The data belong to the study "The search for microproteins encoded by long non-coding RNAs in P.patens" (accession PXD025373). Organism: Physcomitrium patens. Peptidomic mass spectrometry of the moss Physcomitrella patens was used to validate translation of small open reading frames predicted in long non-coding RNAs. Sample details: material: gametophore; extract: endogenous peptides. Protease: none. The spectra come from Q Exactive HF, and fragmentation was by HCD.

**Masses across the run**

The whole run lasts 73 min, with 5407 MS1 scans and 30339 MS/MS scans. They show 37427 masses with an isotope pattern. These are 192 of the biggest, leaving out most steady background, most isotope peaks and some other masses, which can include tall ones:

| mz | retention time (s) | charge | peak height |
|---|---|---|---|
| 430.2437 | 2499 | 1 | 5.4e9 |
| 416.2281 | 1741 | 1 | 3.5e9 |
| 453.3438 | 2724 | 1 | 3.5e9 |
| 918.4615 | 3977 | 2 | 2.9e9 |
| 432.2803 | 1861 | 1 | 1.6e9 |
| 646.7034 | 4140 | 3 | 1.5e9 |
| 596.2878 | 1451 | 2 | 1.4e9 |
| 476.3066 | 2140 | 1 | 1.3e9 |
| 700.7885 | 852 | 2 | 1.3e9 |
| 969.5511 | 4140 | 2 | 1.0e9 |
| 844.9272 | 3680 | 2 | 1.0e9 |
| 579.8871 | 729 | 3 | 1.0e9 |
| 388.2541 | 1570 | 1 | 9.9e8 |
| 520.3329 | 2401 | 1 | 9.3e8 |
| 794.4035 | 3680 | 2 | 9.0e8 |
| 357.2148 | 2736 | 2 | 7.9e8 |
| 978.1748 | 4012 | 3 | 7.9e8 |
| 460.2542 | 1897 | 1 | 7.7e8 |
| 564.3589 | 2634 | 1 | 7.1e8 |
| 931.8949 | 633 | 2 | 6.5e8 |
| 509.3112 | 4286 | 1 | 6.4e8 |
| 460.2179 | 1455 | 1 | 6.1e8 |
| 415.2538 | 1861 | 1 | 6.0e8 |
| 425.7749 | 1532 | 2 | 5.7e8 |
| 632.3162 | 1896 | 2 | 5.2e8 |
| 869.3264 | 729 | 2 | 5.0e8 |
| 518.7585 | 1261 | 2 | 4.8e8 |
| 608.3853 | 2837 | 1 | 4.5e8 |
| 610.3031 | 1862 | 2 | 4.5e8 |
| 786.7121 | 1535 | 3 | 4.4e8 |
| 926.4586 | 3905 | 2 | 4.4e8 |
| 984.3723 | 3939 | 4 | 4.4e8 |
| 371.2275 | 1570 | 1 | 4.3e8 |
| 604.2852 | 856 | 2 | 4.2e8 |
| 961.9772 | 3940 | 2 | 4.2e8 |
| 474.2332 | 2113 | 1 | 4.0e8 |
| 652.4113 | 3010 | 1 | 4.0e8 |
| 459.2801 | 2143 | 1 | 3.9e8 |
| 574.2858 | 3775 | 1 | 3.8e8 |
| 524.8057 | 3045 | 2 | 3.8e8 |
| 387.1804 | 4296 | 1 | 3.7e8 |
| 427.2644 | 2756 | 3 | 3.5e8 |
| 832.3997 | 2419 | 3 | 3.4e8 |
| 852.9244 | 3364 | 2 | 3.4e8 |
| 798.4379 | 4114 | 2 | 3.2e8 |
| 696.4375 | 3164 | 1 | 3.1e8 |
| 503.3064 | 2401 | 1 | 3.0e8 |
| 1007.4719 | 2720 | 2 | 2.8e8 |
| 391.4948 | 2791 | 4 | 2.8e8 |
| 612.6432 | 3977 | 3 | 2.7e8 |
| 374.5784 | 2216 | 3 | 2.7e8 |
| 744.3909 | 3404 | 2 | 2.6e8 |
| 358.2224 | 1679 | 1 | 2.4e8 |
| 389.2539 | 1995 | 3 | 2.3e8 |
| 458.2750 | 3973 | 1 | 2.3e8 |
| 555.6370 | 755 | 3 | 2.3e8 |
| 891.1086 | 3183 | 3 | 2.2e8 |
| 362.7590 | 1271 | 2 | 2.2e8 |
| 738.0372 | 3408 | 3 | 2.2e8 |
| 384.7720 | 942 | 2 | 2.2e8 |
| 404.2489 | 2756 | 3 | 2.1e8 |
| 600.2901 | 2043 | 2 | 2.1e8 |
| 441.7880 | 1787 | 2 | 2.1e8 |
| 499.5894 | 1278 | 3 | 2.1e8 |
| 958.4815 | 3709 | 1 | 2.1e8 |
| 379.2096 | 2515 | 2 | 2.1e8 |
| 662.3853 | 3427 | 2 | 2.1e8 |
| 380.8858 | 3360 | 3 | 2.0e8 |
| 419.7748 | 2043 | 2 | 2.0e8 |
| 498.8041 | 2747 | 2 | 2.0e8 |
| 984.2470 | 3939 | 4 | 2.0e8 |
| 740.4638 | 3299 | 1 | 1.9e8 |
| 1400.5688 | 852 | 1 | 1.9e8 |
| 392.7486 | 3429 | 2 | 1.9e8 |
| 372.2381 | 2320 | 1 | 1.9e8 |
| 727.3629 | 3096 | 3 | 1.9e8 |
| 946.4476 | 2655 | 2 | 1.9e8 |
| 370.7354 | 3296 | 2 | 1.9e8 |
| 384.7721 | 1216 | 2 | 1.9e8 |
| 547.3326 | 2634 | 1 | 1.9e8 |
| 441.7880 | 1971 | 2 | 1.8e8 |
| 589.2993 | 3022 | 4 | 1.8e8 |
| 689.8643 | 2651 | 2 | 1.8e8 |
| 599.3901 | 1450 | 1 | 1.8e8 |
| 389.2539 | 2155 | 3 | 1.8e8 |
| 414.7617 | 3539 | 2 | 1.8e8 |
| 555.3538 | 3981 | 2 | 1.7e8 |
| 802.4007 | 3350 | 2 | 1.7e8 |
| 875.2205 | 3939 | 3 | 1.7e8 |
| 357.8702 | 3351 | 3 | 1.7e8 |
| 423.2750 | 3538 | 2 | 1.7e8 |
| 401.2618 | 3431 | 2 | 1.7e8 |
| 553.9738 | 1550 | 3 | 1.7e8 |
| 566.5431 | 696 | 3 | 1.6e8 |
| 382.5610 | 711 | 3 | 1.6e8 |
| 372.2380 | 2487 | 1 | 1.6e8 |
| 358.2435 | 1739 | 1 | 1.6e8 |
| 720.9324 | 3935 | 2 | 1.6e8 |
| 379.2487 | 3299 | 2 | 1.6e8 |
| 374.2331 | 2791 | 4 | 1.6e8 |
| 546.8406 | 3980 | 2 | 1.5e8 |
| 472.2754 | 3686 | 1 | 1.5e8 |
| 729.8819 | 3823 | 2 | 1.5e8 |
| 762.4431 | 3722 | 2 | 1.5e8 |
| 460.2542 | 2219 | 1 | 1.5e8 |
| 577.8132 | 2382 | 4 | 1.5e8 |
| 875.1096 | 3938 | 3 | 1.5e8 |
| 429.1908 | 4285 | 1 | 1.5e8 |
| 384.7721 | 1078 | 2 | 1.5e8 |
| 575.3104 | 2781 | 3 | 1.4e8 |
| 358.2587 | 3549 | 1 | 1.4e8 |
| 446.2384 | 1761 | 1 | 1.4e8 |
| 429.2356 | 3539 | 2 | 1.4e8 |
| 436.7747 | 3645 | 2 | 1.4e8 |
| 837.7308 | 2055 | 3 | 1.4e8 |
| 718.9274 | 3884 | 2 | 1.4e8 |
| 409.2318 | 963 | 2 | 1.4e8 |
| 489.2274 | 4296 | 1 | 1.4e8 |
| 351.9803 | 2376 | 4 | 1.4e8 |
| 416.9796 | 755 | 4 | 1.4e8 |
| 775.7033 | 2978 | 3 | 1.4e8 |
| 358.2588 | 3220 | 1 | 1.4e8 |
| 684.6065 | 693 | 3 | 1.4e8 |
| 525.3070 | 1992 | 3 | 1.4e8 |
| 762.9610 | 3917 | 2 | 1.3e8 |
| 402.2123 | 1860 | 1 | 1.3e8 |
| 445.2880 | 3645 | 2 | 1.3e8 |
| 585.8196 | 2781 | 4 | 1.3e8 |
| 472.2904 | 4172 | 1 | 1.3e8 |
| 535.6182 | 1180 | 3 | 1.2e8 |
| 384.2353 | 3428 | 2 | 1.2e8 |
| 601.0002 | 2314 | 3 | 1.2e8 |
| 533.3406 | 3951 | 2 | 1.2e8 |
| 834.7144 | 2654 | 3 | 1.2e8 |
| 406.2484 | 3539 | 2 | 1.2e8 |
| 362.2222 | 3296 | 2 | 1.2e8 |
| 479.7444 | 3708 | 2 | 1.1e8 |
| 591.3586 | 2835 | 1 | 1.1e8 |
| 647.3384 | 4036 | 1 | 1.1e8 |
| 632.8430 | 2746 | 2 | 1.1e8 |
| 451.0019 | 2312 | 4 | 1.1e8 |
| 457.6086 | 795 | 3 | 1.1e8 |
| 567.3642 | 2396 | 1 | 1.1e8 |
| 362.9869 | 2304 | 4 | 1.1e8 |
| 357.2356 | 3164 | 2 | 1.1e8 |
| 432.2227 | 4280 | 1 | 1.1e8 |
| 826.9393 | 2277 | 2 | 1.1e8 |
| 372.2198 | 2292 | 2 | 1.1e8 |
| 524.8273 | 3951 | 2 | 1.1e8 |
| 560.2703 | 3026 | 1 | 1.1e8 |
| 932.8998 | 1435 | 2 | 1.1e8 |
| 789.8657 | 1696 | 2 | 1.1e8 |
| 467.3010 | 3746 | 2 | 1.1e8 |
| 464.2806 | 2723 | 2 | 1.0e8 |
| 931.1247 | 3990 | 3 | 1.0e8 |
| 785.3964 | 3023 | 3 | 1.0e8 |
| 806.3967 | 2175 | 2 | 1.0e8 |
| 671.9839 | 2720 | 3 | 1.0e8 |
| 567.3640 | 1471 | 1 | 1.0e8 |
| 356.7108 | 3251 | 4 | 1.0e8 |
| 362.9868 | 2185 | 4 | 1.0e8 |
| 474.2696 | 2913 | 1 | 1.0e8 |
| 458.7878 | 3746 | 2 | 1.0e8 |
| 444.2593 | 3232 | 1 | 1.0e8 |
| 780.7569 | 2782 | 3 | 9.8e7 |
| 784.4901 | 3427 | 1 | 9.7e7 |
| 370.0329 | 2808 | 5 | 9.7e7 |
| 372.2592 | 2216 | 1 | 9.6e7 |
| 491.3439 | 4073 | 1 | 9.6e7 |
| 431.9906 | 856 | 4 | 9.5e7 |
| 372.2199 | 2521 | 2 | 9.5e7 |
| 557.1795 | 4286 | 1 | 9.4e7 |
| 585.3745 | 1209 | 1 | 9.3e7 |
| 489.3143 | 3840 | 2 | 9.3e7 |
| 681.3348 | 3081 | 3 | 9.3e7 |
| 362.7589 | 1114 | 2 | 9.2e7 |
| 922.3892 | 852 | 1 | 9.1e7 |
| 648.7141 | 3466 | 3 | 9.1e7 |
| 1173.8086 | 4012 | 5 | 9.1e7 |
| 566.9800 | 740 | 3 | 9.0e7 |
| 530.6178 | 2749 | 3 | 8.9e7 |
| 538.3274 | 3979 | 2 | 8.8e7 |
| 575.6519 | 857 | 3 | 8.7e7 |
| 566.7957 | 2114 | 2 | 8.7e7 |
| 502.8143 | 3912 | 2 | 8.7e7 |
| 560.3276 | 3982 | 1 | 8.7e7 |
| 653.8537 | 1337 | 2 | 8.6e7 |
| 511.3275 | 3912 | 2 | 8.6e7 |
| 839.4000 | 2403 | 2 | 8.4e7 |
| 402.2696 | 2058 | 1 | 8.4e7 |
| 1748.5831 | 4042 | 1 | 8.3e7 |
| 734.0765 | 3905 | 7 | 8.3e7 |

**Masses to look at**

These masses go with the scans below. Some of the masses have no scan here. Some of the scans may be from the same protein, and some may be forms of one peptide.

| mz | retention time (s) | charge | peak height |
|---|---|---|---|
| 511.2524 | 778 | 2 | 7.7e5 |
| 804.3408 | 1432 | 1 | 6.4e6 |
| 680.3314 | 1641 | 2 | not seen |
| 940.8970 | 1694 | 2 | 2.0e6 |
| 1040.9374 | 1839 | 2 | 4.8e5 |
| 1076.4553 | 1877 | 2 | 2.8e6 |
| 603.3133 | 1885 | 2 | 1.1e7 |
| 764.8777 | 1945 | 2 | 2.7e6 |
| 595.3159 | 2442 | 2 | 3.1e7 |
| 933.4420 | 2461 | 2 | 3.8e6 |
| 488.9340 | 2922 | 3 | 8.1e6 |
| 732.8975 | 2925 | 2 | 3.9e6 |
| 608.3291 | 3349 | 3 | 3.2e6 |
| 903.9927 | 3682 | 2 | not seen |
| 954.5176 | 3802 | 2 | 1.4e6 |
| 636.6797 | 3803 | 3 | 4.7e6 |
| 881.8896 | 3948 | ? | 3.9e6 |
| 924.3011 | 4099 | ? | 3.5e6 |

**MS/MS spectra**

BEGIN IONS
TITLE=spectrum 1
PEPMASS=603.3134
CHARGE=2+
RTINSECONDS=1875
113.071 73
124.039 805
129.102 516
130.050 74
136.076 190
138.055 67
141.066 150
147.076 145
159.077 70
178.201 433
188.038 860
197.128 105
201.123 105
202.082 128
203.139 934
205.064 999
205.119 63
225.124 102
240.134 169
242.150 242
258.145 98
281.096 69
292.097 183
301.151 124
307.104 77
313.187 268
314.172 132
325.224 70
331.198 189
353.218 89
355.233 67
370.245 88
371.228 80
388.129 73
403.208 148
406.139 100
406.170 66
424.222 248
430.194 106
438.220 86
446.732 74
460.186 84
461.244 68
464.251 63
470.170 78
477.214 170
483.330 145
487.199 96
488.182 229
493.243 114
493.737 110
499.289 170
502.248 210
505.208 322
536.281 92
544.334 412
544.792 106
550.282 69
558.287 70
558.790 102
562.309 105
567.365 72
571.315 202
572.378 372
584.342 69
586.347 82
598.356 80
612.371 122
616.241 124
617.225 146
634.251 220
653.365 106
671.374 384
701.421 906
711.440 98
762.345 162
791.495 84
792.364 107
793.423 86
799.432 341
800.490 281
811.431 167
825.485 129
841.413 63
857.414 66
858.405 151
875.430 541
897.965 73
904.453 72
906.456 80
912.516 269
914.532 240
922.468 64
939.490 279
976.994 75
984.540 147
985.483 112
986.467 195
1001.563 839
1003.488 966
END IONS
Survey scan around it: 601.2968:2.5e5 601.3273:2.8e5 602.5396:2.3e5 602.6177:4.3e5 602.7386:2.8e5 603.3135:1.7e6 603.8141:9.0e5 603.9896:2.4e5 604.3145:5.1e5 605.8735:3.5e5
Matches:
1. GM(ox)SNVEKIQLA	0.99
Source protein: Uncharacterized protein (LOC112291799, A0A2K1JIX3)
Assigned peaks: b2-CH4SO at 141.066, internal SN at 202.082, y2 at 203.139, b2 at 205.064, internal EK-H2O at 240.134, internal IQ at 242.150, internal EK at 258.145, b3 at 292.097, internal SNV at 301.151, y3-H2O at 313.187, y3-NH3 at 314.172, y3 at 331.198, internal EKI-H2O at 353.218, internal IQL at 355.233, internal KIQ at 370.245, internal EKI at 371.228, b4-H2O at 388.129, b4 at 406.139, internal SNVE at 430.194, b8++ at 438.220, a5 at 477.214, internal KIQL at 483.330, b5-H2O at 487.199, b5-NH3 at 488.182, b9-H2O++ at 493.243, b9-NH3++ at 493.737, internal EKIQ at 499.289, b9++ at 502.248, b5 at 505.208, b10-NH3++ at 550.282, b10++ at 558.790, prec-CH4SO++ at 571.315, y5 at 572.378, b6-H2O at 616.241, b6-NH3 at 617.225, b6 at 634.251, y6 at 701.421, b7 at 762.345, y7 at 800.490, b8-CH4SO at 811.431, b8-H2O at 857.414, b8-NH3 at 858.405, b8 at 875.430, y8 at 914.532, b9-CH4SO at 939.490, y9-NH3 at 984.540, b9-H2O at 985.483, b9-NH3 at 986.467, y9 at 1001.563, b9 at 1003.488

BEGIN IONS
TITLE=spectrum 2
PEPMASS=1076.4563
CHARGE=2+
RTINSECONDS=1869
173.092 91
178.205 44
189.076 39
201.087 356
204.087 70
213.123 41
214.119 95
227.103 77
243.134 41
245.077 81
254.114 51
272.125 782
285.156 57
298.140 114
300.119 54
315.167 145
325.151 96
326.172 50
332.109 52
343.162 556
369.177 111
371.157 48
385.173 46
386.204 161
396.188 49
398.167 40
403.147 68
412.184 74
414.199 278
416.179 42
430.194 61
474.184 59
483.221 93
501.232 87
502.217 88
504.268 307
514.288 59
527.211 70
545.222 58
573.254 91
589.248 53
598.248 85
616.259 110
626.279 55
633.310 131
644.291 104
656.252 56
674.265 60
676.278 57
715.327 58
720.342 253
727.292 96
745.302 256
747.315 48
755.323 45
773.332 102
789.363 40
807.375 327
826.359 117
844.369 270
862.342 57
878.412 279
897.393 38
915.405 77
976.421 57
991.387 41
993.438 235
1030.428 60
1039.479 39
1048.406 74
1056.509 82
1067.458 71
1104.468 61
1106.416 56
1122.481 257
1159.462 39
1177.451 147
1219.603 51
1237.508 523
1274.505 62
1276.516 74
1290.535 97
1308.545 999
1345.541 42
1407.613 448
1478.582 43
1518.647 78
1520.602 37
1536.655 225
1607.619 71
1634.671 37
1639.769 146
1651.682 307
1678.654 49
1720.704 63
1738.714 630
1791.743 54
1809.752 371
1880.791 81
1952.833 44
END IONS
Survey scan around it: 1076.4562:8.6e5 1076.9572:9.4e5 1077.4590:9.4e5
Matches:
1. AEAAASDEVADEDASSEKDEL	0.99
Source protein: Endoplasmin homolog (LOC112291538, A9SVT7)
Assigned peaks: a2 at 173.092, b2 at 201.087, internal AAA at 214.119, y2-H2O at 243.134, internal DE at 245.077, b3-H2O at 254.114, b3 at 272.125, a4 at 315.167, b4-H2O at 325.151, internal SDE at 332.109, b4 at 343.162, a5 at 386.204, b5-H2O at 396.188, internal ASDE at 403.147, b5 at 414.199, b6-H2O at 483.221, b6 at 501.232, internal EKDE at 502.217, y4 at 504.268, b7-H2O at 598.248, b7 at 616.259, y5 at 633.310, y6 at 720.342, b8-H2O at 727.292, b8 at 745.302, y7-H2O at 789.363, y7 at 807.375, b9 at 844.369, y8 at 878.412, b10-H2O at 897.393, b10 at 915.405, y19++ at 976.421, y9 at 993.438, b11 at 1030.428, prec-H2O++ at 1067.458, y10-H2O at 1104.468, y10 at 1122.481, y11 at 1237.508, b13 at 1274.505, y12-H2O at 1290.535, y12 at 1308.545, b14 at 1345.541, y13 at 1407.613, y14-H2O at 1518.647, y14 at 1536.655, y15-NH3 at 1634.671, y15 at 1651.682, y16-H2O at 1720.704, y16 at 1738.714, y17-H2O at 1791.743, y17 at 1809.752, y18 at 1880.791

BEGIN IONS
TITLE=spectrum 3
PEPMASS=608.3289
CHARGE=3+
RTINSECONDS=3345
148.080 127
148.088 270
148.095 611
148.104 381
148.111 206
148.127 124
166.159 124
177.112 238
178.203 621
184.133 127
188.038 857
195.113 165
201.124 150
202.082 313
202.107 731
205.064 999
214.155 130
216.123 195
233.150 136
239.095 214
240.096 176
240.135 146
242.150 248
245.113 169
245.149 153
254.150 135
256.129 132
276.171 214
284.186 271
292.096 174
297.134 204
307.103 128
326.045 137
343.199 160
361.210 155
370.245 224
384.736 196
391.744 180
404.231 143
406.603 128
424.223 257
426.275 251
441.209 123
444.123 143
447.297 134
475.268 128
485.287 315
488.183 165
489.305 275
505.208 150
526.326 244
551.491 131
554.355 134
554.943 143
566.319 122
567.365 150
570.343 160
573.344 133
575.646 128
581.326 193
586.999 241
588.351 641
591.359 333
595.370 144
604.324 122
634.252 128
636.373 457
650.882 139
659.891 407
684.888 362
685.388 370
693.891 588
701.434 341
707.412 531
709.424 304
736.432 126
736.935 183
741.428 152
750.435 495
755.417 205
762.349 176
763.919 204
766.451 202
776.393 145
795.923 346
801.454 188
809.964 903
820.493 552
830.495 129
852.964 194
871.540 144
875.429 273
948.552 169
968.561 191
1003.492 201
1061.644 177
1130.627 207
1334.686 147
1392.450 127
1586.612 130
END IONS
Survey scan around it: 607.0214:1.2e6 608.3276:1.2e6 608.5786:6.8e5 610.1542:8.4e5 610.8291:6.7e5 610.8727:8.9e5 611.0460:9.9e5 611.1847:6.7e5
Relative to scan 1, the neutral mass is about 617.35 Da heavier. The peaks in common include that scan's b2, b3, b5, b6, b7, b8 and b9. Moved by the same mass: that scan's y2 to 820.493 (y7 here), y3 to 948.552 (y8 here).
Matches:
1. GM(ox)SNVEKIQLAFKQIT	0.99
Source protein: Uncharacterized protein (LOC112291799, A0A2K1JIX3)
Assigned peaks: b2 at 205.064, y2 at 233.150, b3 at 292.096, y3-H2O at 343.199, y3 at 361.210, internal KIQ at 370.245, internal FKQ at 404.231, internal IQLA at 426.275, b5-CH4SO at 441.209, internal AFKQ at 475.268, b5-NH3 at 488.183, y4 at 489.305, b5 at 505.208, prec-CH4SO+++ at 586.999, y10++ at 595.370, b6 at 634.252, y5 at 636.373, y11-H2O++ at 650.882, y11++ at 659.891, y6 at 707.412, y12++ at 709.424, b7 at 762.349, y13++ at 766.451, b14++ at 795.923, y14-NH3++ at 801.454, y14++ at 809.964, y7 at 820.493, b8 at 875.429, y8 at 948.552, b9 at 1003.492, y9 at 1061.644, b12 at 1334.686

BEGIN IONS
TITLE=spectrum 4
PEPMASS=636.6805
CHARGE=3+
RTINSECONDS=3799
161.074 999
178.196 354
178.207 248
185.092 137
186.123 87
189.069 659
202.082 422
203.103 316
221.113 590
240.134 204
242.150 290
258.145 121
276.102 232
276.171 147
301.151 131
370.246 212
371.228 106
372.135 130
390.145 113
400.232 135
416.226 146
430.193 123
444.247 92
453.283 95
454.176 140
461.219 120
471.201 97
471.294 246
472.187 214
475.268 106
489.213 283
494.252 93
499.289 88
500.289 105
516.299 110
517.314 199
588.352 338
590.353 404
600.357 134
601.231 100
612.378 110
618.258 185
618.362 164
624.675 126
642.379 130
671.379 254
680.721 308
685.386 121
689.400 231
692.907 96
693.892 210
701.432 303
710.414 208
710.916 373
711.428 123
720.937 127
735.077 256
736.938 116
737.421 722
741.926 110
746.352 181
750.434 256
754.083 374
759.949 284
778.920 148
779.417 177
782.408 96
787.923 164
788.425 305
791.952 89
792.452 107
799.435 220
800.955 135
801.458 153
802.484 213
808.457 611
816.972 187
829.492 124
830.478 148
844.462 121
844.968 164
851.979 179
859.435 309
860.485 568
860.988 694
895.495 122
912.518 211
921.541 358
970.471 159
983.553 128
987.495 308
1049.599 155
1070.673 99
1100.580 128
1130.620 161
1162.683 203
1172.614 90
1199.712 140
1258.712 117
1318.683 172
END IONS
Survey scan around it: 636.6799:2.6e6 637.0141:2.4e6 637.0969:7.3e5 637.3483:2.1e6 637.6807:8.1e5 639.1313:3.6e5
Matches:
1. GMSNVEKIQLAFKQITT	0.99
Source protein: Uncharacterized protein (LOC112291799, A0A2K1JIX3)
Assigned peaks: a2 at 161.074, b2 at 189.069, internal SN at 202.082, y2-H2O at 203.103, y2 at 221.113, internal EK-H2O at 240.134, internal IQ at 242.150, internal EK at 258.145, b3 at 276.102, internal FK at 276.171, internal SNV at 301.151, internal KIQ at 370.246, internal EKI at 371.228, b4-H2O at 372.135, b4 at 390.145, internal SNVE at 430.193, y4-H2O at 444.247, a5 at 461.219, b5-H2O at 471.201, internal KQIT at 471.294, b5-NH3 at 472.187, internal AFKQ at 475.268, b5 at 489.213, b9++ at 494.252, internal EKIQ at 499.289, y9-H2O++ at 516.299, internal FKQI at 517.314, y5 at 590.353, b6-NH3 at 601.231, b6 at 618.258, y12++ at 710.414, y6 at 737.421, b7 at 746.352, y13++ at 759.949, b14-H2O++ at 778.920, b14-H2O++ isotope at 779.417, b14++ at 787.923, b14++ isotope at 788.425, y7 at 808.457, y14++ at 816.972, b15++ at 844.462, b15++ isotope at 844.968, y15-NH3++ at 851.979, b8 at 859.435, y15++ at 860.485, y15++ isotope at 860.988, y8 at 921.541, b9-NH3 at 970.471, b9 at 987.495, y9 at 1049.599, b10 at 1100.580, y10 at 1162.683, b12 at 1318.683

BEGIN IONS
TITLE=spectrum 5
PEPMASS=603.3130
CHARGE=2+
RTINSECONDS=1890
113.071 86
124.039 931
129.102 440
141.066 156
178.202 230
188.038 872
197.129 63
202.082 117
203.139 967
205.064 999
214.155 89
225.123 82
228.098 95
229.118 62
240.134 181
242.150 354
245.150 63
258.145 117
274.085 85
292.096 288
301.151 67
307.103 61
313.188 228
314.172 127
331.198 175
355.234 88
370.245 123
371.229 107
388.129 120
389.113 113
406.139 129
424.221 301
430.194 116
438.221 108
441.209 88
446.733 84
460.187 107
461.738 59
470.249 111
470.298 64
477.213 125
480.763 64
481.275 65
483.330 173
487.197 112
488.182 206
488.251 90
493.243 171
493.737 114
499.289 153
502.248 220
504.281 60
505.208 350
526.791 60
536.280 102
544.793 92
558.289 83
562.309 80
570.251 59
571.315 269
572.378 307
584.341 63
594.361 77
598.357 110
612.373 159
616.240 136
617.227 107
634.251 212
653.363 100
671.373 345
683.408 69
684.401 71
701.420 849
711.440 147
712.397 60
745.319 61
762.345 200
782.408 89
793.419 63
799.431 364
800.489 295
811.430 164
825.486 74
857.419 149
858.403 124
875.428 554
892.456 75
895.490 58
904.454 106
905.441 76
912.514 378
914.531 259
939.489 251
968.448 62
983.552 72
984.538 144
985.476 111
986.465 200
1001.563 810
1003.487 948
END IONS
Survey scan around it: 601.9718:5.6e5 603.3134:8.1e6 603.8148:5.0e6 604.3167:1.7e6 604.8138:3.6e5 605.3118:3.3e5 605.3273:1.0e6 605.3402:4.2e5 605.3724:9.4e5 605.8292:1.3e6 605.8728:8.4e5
The same precursor as scan 1 and at about the same time. Recurring here: that scan's b9++, y2, y3, y5, y6, y7, y8 and y9.
Matches:
1. GM(ox)SNVEKIQLA	0.99
Source protein: Uncharacterized protein (LOC112291799, A0A2K1JIX3)
Assigned peaks: b2-CH4SO at 141.066, internal SN at 202.082, y2 at 203.139, b2 at 205.064, internal IQ-CO at 214.155, b3-CH4SO at 228.098, internal VE at 229.118, internal EK-H2O at 240.134, internal IQ at 242.150, internal EK at 258.145, b3-H2O at 274.085, b3 at 292.096, internal SNV at 301.151, y3-H2O at 313.188, y3-NH3 at 314.172, y3 at 331.198, internal IQL at 355.234, internal KIQ at 370.245, internal EKI at 371.229, b4-H2O at 388.129, b4-NH3 at 389.113, b4 at 406.139, internal SNVE at 430.194, b8++ at 438.221, b5-CH4SO at 441.209, internal VEKI at 470.298, a5 at 477.213, internal KIQL at 483.330, b5-H2O at 487.197, b5-NH3 at 488.182, b9-H2O++ at 493.243, b9-NH3++ at 493.737, internal EKIQ at 499.289, b9++ at 502.248, b5 at 505.208, b6-CH4SO at 570.251, prec-CH4SO++ at 571.315, y5 at 572.378, b6-H2O at 616.240, b6-NH3 at 617.227, b6 at 634.251, y6-H2O at 683.408, y6 at 701.420, b7-NH3 at 745.319, b7 at 762.345, y7 at 800.489, b8-CH4SO at 811.430, b8-H2O at 857.419, b8-NH3 at 858.403, b8 at 875.428, y8 at 914.531, b9-CH4SO at 939.489, y9-H2O at 983.552, y9-NH3 at 984.538, b9-H2O at 985.476, b9-NH3 at 986.465, y9 at 1001.563, b9 at 1003.487

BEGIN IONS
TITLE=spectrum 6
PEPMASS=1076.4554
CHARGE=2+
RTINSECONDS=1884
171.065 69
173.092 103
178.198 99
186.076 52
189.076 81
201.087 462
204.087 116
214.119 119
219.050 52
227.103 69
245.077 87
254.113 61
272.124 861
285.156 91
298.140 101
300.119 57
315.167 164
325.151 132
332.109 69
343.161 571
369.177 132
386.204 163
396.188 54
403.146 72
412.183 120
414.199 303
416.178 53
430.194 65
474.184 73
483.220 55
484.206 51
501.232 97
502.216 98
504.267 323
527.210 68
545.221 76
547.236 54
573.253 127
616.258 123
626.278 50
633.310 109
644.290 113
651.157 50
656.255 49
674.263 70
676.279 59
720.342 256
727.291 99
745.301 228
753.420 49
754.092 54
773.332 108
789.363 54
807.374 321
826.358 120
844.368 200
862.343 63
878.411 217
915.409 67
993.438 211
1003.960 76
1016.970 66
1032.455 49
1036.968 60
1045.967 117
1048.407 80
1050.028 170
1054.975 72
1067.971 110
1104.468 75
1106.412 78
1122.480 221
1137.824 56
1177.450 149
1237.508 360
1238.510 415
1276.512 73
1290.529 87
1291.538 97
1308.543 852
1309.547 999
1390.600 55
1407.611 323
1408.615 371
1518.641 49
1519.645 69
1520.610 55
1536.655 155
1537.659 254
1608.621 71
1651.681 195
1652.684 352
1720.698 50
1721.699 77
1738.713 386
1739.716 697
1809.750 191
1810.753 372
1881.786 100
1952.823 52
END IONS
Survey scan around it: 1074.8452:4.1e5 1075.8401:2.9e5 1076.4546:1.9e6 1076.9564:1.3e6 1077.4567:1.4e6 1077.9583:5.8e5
The same precursor as scan 2 and at about the same time. The peaks in common include that scan's y10, y11, y12, y13, y14, y15, y16 and y17.
Matches:
1. AEAAASDEVADEDASSEKDEL	0.99
Source protein: Endoplasmin homolog (LOC112291538, A9SVT7)
Assigned peaks: a2 at 173.092, b2 at 201.087, internal AAA at 214.119, internal DE at 245.077, b3-H2O at 254.113, b3 at 272.124, a4 at 315.167, b4-H2O at 325.151, internal SDE at 332.109, b4 at 343.161, a5 at 386.204, b5-H2O at 396.188, internal ASDE at 403.146, b5 at 414.199, b6-H2O at 483.220, b6 at 501.232, internal EKDE at 502.216, y4 at 504.267, b7 at 616.258, y5 at 633.310, y6 at 720.342, b8-H2O at 727.291, b8 at 745.301, y7-H2O at 789.363, y7 at 807.374, b9 at 844.368, y8 at 878.411, b10 at 915.409, y9 at 993.438, y10-H2O at 1104.468, y10 at 1122.480, y11 at 1237.508, y11 isotope at 1238.510, y12-H2O at 1290.529, y12-H2O isotope at 1291.538, y12 at 1308.543, y12 isotope at 1309.547, y13 at 1407.611, y13 isotope at 1408.615, y14-H2O at 1518.641, y14-H2O isotope at 1519.645, y14 at 1536.655, y14 isotope at 1537.659, y15 at 1651.681, y15 isotope at 1652.684, y16-H2O at 1720.698, y16-NH3 at 1721.699, y16 at 1738.713, y16 isotope at 1739.716, y17 at 1809.750, y17 isotope at 1810.753

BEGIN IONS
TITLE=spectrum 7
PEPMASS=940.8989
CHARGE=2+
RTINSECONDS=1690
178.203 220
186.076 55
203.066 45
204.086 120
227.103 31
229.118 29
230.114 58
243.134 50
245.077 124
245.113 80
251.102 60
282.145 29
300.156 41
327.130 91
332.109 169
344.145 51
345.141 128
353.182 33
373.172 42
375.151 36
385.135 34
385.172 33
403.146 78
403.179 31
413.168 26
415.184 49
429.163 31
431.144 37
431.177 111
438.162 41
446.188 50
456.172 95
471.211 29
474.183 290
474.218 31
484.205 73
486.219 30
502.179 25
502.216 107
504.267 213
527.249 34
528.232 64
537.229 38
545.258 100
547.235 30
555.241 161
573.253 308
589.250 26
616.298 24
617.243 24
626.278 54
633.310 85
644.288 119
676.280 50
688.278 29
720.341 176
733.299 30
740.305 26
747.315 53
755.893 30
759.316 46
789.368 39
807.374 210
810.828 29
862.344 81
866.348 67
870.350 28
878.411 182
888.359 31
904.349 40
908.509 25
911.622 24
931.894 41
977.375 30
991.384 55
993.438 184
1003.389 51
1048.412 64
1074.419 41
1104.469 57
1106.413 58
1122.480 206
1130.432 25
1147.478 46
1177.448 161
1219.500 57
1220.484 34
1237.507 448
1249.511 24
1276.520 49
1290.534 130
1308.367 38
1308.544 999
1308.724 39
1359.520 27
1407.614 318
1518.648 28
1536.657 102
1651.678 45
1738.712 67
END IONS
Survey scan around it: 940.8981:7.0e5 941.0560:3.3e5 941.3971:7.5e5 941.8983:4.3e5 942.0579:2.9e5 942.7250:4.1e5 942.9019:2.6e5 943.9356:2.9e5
Compared with scan 6, this peptide measures about 271.11 Da lighter. The peaks in common include that scan's y9, y10, y11, y12, y13, y14, y15 and y16. Shifted by that mass: scan 6's b6 to 230.114 (b3 here), b7 to 345.141 (b4 here), b8 to 474.183 (b5 here), b9 to 573.253 (b6 here), b10 to 644.288 (b7 here).
Matches:
1. AASDEVADEDASSEKDEL	0.99
Source protein: Endoplasmin homolog (LOC112291538, A9SVT7)
Assigned peaks: internal SD at 203.066, internal EV at 229.118, b3 at 230.114, y2-H2O at 243.134, internal DE at 245.077, internal EVA-H2O at 282.145, internal EVA at 300.156, b4-H2O at 327.130, internal SDE at 332.109, internal DEV at 344.145, b4 at 345.141, internal EKD at 373.172, internal ASSE at 375.151, internal ASDE at 403.146, internal DEVA at 415.184, internal ADED at 431.144, internal SDEV at 431.177, a5 at 446.188, b5-H2O at 456.172, b5 at 474.183, internal EKDE at 502.216, y4 at 504.267, a6 at 545.258, b6-H2O at 555.241, b6 at 573.253, a7 at 616.298, b7-H2O at 626.278, y5 at 633.310, b7 at 644.288, y6 at 720.341, b8 at 759.316, y7-H2O at 789.368, y7 at 807.374, b16++ at 810.828, b17-H2O++ at 866.348, b9-H2O at 870.350, y8 at 878.411, b9 at 888.359, prec-H2O++ at 931.894, y9 at 993.438, b10 at 1003.389, b11 at 1074.419, y10-H2O at 1104.469, y10 at 1122.480, y11-H2O at 1219.500, y11-NH3 at 1220.484, y11 at 1237.507, y12-H2O at 1290.534, y12 at 1308.544, b14-H2O at 1359.520, y13 at 1407.614, y14-H2O at 1518.648, y14 at 1536.657, y15 at 1651.678, y16 at 1738.712

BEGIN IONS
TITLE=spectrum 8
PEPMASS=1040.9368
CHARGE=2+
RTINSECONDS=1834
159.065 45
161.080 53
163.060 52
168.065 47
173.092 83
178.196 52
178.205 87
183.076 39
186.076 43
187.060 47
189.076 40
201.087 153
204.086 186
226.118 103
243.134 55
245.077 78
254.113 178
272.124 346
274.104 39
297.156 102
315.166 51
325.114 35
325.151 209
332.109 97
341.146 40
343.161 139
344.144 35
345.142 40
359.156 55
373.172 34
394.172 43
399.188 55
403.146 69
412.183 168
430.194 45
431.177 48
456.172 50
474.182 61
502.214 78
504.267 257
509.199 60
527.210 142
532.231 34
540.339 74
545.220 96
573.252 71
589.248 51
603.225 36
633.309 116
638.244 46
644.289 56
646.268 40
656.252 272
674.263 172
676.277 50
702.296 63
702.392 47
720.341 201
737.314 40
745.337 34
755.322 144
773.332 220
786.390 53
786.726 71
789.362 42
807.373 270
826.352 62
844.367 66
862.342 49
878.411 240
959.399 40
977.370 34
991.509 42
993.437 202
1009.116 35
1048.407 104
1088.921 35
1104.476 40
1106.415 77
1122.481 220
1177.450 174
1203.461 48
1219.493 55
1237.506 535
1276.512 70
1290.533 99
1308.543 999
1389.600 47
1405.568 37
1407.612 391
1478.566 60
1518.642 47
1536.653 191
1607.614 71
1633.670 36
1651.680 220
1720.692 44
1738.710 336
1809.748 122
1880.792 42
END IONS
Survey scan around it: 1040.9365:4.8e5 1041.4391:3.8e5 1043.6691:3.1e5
Compared with scan 6, this peptide measures about 71.04 Da lighter. The peaks in common include scan 6's y10, y11, y12, y13, y14, y15, y16 and y17. Shifted by that mass: scan 6's b3 to 201.087 (b2 here), b4 to 272.124 (b3 here), b5 to 343.161 (b4 here), b6 to 430.194 (b5 here), b7 to 545.220 (b6 here).
Matches:
1. EAAASDEVADEDASSEKDEL	0.99
Source protein: Endoplasmin homolog (LOC112291538, A9SVT7)
Assigned peaks: a2 at 173.092, b2-H2O at 183.076, b2 at 201.087, y2-H2O at 243.134, internal DE at 245.077, b3-H2O at 254.113, b3 at 272.124, internal ASD at 274.104, a4 at 315.166, b4-H2O at 325.151, internal SDE at 332.109, b4 at 343.161, internal DEV at 344.144, internal AASD at 345.142, internal EKD at 373.172, internal ASDE at 403.146, b5-H2O at 412.183, b5 at 430.194, internal SDEV at 431.177, internal EKDE at 502.214, y4 at 504.267, b6-H2O at 527.210, b6 at 545.220, y5 at 633.309, y12-NH3++ at 646.268, b7-H2O at 656.252, b7 at 674.263, y6 at 720.341, a8 at 745.337, b8-H2O at 755.322, b8 at 773.332, y7-H2O at 789.362, y7 at 807.373, y15++ at 826.352, b9 at 844.367, y8 at 878.411, b10 at 959.399, y9 at 993.437, y10-H2O at 1104.476, y10 at 1122.481, b12 at 1203.461, y11-H2O at 1219.493, y11 at 1237.506, y12-H2O at 1290.533, y12 at 1308.543, y13-H2O at 1389.600, y13 at 1407.612, y14-H2O at 1518.642, y14 at 1536.653, y15-H2O at 1633.670, y15 at 1651.680, y16-H2O at 1720.692, y16 at 1738.710, y17 at 1809.748, y18 at 1880.792

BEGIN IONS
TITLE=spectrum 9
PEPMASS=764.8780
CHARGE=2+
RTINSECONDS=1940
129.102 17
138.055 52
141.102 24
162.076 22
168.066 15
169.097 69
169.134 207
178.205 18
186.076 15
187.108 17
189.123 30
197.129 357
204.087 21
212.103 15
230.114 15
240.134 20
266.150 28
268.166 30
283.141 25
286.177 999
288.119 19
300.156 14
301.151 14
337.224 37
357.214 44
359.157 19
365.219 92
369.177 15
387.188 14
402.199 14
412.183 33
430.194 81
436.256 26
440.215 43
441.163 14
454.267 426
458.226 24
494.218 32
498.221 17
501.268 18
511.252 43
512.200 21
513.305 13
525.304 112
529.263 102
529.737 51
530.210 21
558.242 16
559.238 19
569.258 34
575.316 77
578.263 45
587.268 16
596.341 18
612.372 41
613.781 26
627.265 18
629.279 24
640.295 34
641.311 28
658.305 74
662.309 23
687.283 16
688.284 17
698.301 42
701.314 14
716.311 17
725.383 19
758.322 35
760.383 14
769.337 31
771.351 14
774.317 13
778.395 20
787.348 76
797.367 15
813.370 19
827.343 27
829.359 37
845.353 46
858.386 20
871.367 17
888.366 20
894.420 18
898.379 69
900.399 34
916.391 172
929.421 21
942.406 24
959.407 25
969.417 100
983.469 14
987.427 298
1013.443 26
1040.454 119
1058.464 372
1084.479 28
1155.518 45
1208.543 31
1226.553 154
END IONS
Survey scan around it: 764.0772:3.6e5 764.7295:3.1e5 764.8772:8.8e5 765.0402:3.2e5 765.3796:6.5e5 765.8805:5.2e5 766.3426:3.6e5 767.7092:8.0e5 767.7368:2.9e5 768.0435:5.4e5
Matches:
1. TQNQEVSEAPAIIE	0.65
2. other	0.35
Source protein: RNA-binding protein AU-1/Ribonuclease E/G domain-containing protein (LOC112281423, A0A2K1KNH8), if the peptide is right
Assigned peaks: b2-H2O at 212.103, b2 at 230.114, b7-H2O at 769.337, b7 at 787.348, b8-H2O at 898.379, b8 at 916.391, b9-H2O at 969.417, b9 at 987.427, b10 at 1084.479, b11 at 1155.518

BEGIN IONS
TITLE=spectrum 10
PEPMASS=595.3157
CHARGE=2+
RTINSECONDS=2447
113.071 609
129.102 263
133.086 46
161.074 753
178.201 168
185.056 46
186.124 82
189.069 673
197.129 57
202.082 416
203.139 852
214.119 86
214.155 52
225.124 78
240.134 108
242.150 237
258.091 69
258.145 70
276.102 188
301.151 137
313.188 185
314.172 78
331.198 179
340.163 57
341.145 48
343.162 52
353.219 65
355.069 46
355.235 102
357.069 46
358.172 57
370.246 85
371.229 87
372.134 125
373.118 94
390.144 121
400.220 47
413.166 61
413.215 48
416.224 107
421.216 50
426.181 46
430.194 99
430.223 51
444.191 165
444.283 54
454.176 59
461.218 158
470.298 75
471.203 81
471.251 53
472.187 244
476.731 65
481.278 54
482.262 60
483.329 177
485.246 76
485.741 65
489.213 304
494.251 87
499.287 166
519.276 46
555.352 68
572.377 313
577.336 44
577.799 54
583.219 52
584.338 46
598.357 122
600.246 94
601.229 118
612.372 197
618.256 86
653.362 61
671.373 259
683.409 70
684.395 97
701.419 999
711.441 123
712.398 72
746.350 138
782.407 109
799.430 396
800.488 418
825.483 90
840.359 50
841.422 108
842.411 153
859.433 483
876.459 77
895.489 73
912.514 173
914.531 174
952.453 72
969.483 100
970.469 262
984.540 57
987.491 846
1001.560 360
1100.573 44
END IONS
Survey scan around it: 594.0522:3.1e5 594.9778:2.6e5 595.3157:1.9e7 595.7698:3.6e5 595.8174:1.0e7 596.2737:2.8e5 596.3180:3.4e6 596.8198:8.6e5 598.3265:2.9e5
Against scan 5, this peptide measures about 15.99 Da lighter. The peaks in common include scan 5's y2, y3, y5, y6, y7, y8 and y9. Moved by the same mass: scan 5's b2 to 189.069, b3 to 276.102, b4 to 390.144, b5 to 489.213, b6 to 618.256.
Matches:
1. GMSNVEKIQLA	0.99
Source protein: Uncharacterized protein (LOC112291799, A0A2K1JIX3)
Assigned peaks: a2 at 161.074, internal NV-CO at 186.124, b2 at 189.069, internal SN at 202.082, y2 at 203.139, internal NV at 214.119, internal IQ-CO at 214.155, internal EK-H2O at 240.134, internal IQ at 242.150, b3-H2O at 258.091, internal EK at 258.145, b3 at 276.102, internal SNV at 301.151, y3-H2O at 313.188, y3-NH3 at 314.172, y3 at 331.198, internal NVE at 343.162, internal EKI-H2O at 353.219, internal IQL at 355.235, internal KIQ at 370.246, internal EKI at 371.229, b4-H2O at 372.134, b4-NH3 at 373.118, b4 at 390.144, b8-H2O++ at 421.216, internal SNVE at 430.194, b8++ at 430.223, y4 at 444.283, a5 at 461.218, internal VEKI at 470.298, b5-H2O at 471.203, b5-NH3 at 472.187, internal KIQL at 483.329, b9-H2O++ at 485.246, b9-NH3++ at 485.741, b5 at 489.213, b9++ at 494.251, internal EKIQ at 499.287, y5-NH3 at 555.352, y5 at 572.377, b6-H2O at 600.246, b6-NH3 at 601.229, b6 at 618.256, y6-H2O at 683.409, y6-NH3 at 684.395, y6 at 701.419, b7 at 746.350, y7 at 800.488, b8-H2O at 841.422, b8-NH3 at 842.411, b8 at 859.433, y8 at 914.531, b9-H2O at 969.483, b9-NH3 at 970.469, y9-NH3 at 984.540, b9 at 987.491, y9 at 1001.560, b10 at 1100.573

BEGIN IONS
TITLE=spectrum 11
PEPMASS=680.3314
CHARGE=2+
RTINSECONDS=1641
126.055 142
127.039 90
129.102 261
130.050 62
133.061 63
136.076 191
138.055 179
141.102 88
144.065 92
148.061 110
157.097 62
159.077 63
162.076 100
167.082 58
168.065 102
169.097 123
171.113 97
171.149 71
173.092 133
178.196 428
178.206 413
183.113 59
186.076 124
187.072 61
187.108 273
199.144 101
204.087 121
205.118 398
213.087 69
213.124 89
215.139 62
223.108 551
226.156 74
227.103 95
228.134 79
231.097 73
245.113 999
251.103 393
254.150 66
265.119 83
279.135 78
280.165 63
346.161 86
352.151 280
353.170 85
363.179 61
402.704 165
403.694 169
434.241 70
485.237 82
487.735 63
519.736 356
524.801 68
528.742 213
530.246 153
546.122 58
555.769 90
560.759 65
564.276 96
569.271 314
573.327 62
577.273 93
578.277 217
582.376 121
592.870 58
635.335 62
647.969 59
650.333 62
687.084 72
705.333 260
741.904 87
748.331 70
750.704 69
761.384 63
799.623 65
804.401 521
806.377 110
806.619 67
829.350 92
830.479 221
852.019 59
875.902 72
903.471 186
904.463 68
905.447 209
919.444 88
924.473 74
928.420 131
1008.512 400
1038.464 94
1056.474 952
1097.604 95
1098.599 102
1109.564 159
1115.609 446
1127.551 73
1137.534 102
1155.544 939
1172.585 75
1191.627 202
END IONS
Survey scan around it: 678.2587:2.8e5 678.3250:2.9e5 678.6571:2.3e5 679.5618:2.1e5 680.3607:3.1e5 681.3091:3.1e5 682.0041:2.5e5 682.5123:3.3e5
Matches:
1. SYTPGAHDVQVVS	0.99
Source protein: Phytocyanin domain-containing protein (LOC112293735, A0A2K1J9N0)
Assigned peaks: Y immonium at 136.076, y2-H2O at 187.108, y2 at 205.118, a2 at 223.108, b2 at 251.103, b3 at 352.151, internal PGAH at 363.179, b10-H2O++ at 519.736, b10++ at 528.742, b11-H2O++ at 569.271, internal PGAHDV at 577.273, b11++ at 578.277, b8 at 829.350, b9 at 928.420, y10 at 1008.512, b10-H2O at 1038.464, b10 at 1056.474, y11 at 1109.564, a11 at 1127.551, b11-H2O at 1137.534, b11 at 1155.544

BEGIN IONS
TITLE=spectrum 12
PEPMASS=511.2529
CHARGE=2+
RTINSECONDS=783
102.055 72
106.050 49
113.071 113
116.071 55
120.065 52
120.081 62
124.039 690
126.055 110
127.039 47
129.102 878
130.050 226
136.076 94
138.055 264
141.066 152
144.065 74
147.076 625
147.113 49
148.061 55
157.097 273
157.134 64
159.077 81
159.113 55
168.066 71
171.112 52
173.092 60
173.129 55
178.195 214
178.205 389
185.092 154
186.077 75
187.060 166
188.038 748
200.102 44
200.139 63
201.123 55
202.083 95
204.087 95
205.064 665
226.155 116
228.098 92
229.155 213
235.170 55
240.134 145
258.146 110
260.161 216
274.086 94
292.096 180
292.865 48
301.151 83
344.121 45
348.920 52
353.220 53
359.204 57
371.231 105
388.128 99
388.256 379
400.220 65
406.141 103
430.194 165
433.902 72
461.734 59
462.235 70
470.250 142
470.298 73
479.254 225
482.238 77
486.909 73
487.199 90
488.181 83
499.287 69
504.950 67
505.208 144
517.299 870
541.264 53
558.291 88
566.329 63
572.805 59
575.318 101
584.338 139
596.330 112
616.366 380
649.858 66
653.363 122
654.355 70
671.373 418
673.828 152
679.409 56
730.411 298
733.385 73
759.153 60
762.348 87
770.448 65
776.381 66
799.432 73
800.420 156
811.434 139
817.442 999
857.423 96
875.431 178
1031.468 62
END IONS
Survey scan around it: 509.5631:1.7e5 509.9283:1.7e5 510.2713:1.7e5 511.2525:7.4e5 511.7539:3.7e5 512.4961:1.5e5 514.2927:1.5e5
Relative to scan 5, this peptide measures about 184.12 Da lighter. Recurring here: scan 5's b2, b3, b4, b5, b7 and b8. Moved by the same mass: that scan's y3 to 147.076 (y1 here), y5 to 388.256 (y3 here), y6 to 517.299 (y4 here), y7 to 616.366 (y5 here), y8 to 730.411 (y6 here).
Matches:
1. GM(ox)SNVEKIQ	0.99
Source protein: Uncharacterized protein (LOC112291799, A0A2K1JIX3)
Assigned peaks: E immonium at 102.055, y1-NH3 at 130.050, b2-CH4SO at 141.066, y1 at 147.076, b2 at 205.064, b3-CH4SO at 228.098, y2 at 260.161, b3-H2O at 274.086, b3 at 292.096, internal SNV at 301.151, y3-NH3 at 371.231, b4-H2O at 388.128, y3 at 388.256, y7-H2O++ at 400.220, b4 at 406.141, internal SNVE at 430.194, internal VEKI at 470.298, prec-CH4SO++ at 479.254, b5-H2O at 487.199, b5-NH3 at 488.181, y4-H2O at 499.287, b5 at 505.208, y4 at 517.299, y5 at 616.366, y6 at 730.411, b7 at 762.348, y7-H2O at 799.432, y7-NH3 at 800.420, b8-CH4SO at 811.434, y7 at 817.442, b8-H2O at 857.423, b8 at 875.431

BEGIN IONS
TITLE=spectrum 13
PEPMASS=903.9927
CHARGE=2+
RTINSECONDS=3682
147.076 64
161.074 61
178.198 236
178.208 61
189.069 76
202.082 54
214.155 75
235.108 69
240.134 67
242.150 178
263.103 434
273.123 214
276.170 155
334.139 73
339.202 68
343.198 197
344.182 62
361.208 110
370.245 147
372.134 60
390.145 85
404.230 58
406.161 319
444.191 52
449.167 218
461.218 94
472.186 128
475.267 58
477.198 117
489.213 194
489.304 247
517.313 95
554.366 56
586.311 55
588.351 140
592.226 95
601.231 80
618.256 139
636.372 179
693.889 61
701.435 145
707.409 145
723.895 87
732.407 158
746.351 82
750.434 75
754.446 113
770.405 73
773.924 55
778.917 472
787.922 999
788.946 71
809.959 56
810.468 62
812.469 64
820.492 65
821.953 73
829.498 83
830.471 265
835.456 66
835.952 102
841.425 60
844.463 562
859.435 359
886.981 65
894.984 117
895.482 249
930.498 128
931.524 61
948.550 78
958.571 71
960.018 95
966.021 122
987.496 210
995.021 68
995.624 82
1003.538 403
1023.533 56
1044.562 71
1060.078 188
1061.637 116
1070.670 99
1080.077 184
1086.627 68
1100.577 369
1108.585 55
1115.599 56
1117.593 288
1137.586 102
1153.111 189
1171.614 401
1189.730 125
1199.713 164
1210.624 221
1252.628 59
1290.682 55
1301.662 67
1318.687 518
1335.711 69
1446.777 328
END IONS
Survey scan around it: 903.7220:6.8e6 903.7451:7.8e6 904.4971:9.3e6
Compared with scan 3, this peptide measures about 15.99 Da lighter. The peaks in common include scan 3's y3, y4, y5, y6, y7, y8, y9 and y14++. Moved by the same mass: that scan's b2 to 189.069, b5 to 489.213, b6 to 618.256, b7 to 746.351, b8 to 859.435.
Matches:
1. GMSNVEKIQLAFKQIT	0.99
Source protein: Uncharacterized protein (LOC112291799, A0A2K1JIX3)
Assigned peaks: a2 at 161.074, b2 at 189.069, internal SN at 202.082, internal IQ-CO at 214.155, internal IQ at 242.150, internal FK at 276.170, y3-H2O at 343.198, y3-NH3 at 344.182, y3 at 361.208, internal KIQ at 370.245, b4-H2O at 372.134, b4 at 390.145, internal FKQ at 404.230, a5 at 461.218, b5-NH3 at 472.186, internal AFKQ at 475.267, b5 at 489.213, y4 at 489.304, internal FKQI at 517.313, b11++ at 586.311, b6-NH3 at 601.231, b6 at 618.256, y5 at 636.372, y6 at 707.409, b13++ at 723.895, b7 at 746.351, b14-H2O++ at 778.917, b14++ at 787.922, y14++ at 809.959, y14++ isotope at 810.468, y7 at 820.492, b15-H2O++ at 835.456, b15-NH3++ at 835.952, b8-H2O at 841.425, b15++ at 844.463, b8 at 859.435, prec-H2O++ at 894.984, prec-NH3++ at 895.482, y8-NH3 at 931.524, y8 at 948.550, b9 at 987.496, y9 at 1061.637, b10 at 1100.577, b11 at 1171.614, y10 at 1189.730, a12 at 1290.682, b12-NH3 at 1301.662, b12 at 1318.687, b13 at 1446.777

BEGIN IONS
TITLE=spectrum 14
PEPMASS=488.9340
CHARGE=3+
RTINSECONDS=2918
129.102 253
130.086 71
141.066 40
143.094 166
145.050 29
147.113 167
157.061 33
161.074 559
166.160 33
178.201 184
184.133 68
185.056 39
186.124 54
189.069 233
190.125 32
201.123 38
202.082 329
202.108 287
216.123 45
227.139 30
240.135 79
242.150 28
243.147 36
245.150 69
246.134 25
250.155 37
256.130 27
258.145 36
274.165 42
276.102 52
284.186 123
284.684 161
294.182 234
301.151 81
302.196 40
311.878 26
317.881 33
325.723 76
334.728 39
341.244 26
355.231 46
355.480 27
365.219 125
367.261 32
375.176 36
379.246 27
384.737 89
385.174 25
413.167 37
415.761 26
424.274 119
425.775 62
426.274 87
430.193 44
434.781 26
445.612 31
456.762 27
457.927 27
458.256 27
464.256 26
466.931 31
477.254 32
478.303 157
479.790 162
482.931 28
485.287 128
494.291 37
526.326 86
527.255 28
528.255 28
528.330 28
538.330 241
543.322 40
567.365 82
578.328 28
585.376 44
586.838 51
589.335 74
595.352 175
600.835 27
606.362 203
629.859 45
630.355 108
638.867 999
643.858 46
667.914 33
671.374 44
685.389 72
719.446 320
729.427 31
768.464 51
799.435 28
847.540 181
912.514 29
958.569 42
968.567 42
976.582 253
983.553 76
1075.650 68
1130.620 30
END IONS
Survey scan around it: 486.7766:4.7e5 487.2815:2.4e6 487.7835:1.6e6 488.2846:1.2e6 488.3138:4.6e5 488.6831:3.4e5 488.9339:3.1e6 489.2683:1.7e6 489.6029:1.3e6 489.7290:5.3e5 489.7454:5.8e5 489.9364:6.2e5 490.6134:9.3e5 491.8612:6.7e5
Relative to scan 10, the neutral mass is about 275.16 Da heavier. The peaks in common include scan 10's b2 and b3. Shifted by that mass: scan 10's y2 to 478.303 (y4 here), y3 to 606.362 (y5 here), y4 to 719.446 (y6 here), y5 to 847.540 (y7 here), y6 to 976.582 (y8 here).
Matches:
1. GMSNVEKIQLAFK	0.99
Source protein: Uncharacterized protein (LOC112291799, A0A2K1JIX3)
Assigned peaks: y1-H2O at 129.102, y1-NH3 at 130.086, y1 at 147.113, a2 at 161.074, b2 at 189.069, internal SN at 202.082, internal EK-H2O at 240.135, internal IQ at 242.150, internal EK at 258.145, b3 at 276.102, y2 at 294.182, internal SNV at 301.151, y3 at 365.219, y7-NH3++ at 415.761, y7++ at 424.274, internal IQLA at 426.274, internal SNVE at 430.193, y4 at 478.303, y8-H2O++ at 479.790, prec-H2O+++ at 482.931, y9++ at 538.330, y10-NH3++ at 586.838, y5-NH3 at 589.335, y10++ at 595.352, y5 at 606.362, y11-H2O++ at 629.859, y11-NH3++ at 630.355, y11++ at 638.867, y6 at 719.446, y7 at 847.540, y8-H2O at 958.569, y8 at 976.582, y9 at 1075.650

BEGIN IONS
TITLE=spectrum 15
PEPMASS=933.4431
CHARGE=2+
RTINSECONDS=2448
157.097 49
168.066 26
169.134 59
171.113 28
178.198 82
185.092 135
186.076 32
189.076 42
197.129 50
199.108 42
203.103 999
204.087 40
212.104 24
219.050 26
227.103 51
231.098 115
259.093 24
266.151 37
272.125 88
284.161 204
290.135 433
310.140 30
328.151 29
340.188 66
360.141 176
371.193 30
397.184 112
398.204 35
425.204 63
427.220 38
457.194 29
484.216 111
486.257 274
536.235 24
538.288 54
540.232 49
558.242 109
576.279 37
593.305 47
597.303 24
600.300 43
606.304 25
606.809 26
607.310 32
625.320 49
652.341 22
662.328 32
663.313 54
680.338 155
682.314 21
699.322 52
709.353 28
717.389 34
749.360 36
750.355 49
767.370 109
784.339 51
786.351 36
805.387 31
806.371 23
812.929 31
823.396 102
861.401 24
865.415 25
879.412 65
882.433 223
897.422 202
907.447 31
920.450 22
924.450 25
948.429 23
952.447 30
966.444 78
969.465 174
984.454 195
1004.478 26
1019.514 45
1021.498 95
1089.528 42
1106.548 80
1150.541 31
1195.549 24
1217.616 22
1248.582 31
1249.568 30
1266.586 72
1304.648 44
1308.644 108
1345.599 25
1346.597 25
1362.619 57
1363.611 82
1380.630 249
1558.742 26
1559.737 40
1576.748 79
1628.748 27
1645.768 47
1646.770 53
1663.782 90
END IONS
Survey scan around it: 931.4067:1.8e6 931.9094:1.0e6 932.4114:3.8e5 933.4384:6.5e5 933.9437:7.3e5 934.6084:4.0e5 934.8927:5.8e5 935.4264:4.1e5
Matches:
1. TEEPTPELSPNANPVSPS	0.99
Source protein: Uncharacterized protein (LOC112280853, A9RJU8)
Assigned peaks: internal PV-CO at 169.134, internal PT-CO at 171.113, y2-H2O at 185.092, internal PV at 197.129, internal PT at 199.108, y2 at 203.103, internal PN at 212.104, internal EP at 227.103, b2 at 231.098, internal EE at 259.093, internal PVS-H2O at 266.151, y3-H2O at 272.125, internal PVS at 284.161, y3 at 290.135, internal EPT-H2O at 310.140, internal EPT at 328.151, internal PEL at 340.188, b3 at 360.141, y4-H2O at 371.193, internal PNAN at 397.184, internal NPVS at 398.204, internal EPTP at 425.204, internal PELS at 427.220, b4 at 457.194, y5 at 486.257, internal PTPEL at 538.288, b5-H2O at 540.232, b5 at 558.242, internal PNANPV at 593.305, y6 at 600.300, internal PTPELS at 625.320, y8-H2O at 767.370, b7 at 784.339, b8-H2O at 879.412, y9 at 882.433, b8 at 897.422, y10-NH3 at 952.447, b9-H2O at 966.444, y10 at 969.465, b9 at 984.454, b11 at 1195.549, b12-H2O at 1248.582, b12-NH3 at 1249.568, b12 at 1266.586, y13 at 1308.644, b13-H2O at 1362.619, b13-NH3 at 1363.611, b13 at 1380.630, b15-H2O at 1558.742, b15-NH3 at 1559.737, b15 at 1576.748, b16-H2O at 1645.768, b16-NH3 at 1646.770, b16 at 1663.782

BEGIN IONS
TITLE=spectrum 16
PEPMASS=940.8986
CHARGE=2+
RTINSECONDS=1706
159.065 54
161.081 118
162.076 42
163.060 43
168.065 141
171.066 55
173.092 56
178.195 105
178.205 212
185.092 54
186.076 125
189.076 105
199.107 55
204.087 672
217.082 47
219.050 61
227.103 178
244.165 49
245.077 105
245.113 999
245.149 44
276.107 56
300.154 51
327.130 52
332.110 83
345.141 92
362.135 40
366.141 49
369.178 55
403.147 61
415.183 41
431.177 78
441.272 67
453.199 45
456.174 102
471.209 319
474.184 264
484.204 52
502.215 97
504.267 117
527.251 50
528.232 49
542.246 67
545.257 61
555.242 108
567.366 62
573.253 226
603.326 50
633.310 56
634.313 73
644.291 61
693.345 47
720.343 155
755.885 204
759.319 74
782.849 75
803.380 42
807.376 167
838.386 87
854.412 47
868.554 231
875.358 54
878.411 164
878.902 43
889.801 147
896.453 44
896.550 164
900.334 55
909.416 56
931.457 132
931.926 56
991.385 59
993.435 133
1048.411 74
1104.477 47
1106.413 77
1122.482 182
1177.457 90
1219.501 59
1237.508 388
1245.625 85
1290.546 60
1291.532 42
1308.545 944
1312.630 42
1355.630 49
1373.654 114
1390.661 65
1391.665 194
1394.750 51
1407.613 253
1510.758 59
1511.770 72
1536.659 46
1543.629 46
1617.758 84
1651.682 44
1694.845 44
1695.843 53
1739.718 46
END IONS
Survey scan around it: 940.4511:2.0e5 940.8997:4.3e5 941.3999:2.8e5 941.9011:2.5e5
The same precursor as scan 7 and at about the same time. Recurring here: that scan's y8, y9, y10, y11, y12, y13, y14 and y15.
Matches:
1. AASDEVADEDASSEKDEL	0.99
Source protein: Endoplasmin homolog (LOC112291538, A9SVT7)
Assigned peaks: internal EVA at 300.154, b4-H2O at 327.130, internal SDE at 332.110, b4 at 345.141, internal ASDE at 403.147, internal DEVA at 415.183, internal SDEV at 431.177, b5-H2O at 456.174, b5 at 474.184, internal EKDE at 502.215, y4 at 504.267, a6 at 545.257, b6-H2O at 555.242, b6 at 573.253, y5 at 633.310, b7 at 644.291, y6 at 720.343, b8 at 759.319, y7 at 807.376, b17++ at 875.358, y8 at 878.411, y9 at 993.435, y10-H2O at 1104.477, y10 at 1122.482, y11-H2O at 1219.501, y11 at 1237.508, y12-H2O at 1290.546, y12 at 1308.545, y13 at 1407.613, y14 at 1536.659, y15 at 1651.682

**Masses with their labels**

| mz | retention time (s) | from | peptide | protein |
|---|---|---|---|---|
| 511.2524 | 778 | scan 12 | GM(ox)SNVEKIQ | Uncharacterized protein (A0A2K1JIX3) |
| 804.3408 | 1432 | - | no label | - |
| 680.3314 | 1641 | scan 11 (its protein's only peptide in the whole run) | SYTPGAHDVQVVS | Phytocyanin domain-containing protein (A0A2K1J9N0) (rests on one peptide) |
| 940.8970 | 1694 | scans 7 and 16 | AASDEVADEDASSEKDEL | Endoplasmin homolog (A9SVT7) |
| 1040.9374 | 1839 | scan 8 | EAAASDEVADEDASSEKDEL | Endoplasmin homolog (A9SVT7) |
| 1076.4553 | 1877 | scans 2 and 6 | AEAAASDEVADEDASSEKDEL | Endoplasmin homolog (A9SVT7) |
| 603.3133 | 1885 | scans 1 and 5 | GM(ox)SNVEKIQLA | Uncharacterized protein (A0A2K1JIX3) |
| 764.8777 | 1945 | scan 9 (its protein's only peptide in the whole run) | TQNQEVSEAPAIIE (uncertain) | RNA-binding protein AU-1/Ribonuclease E/G domain-containing protein (A0A2K1KNH8), if the peptide is right (rests on one peptide) |
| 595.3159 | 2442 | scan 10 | GMSNVEKIQLA | Uncharacterized protein (A0A2K1JIX3) |
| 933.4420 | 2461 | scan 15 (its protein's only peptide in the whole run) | TEEPTPELSPNANPVSPS | Uncharacterized protein (A9RJU8) (rests on one peptide) |
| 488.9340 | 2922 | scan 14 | GMSNVEKIQLAFK | Uncharacterized protein (A0A2K1JIX3) |
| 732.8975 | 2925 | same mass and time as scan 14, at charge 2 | GMSNVEKIQLAFK | Uncharacterized protein (A0A2K1JIX3) |
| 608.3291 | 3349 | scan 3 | GM(ox)SNVEKIQLAFKQIT | Uncharacterized protein (A0A2K1JIX3) |
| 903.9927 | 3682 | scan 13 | GMSNVEKIQLAFKQIT | Uncharacterized protein (A0A2K1JIX3) |
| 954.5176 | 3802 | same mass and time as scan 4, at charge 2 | GMSNVEKIQLAFKQITT | Uncharacterized protein (A0A2K1JIX3) |
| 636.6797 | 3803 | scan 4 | GMSNVEKIQLAFKQITT | Uncharacterized protein (A0A2K1JIX3) |
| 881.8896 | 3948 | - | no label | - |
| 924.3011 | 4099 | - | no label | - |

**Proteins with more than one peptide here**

- Scans 1, 3, 4, 5, 10, 12, 13 and 14: 5 peptides of Uncharacterized protein (LOC112291799, A0A2K1JIX3). These scans cover residues 24-40 of its 543 residues.
- Scans 2, 6, 7, 8 and 16: 3 peptides of Endoplasmin homolog (LOC112291538, A9SVT7). These scans cover residues 829-849 of its 849 residues.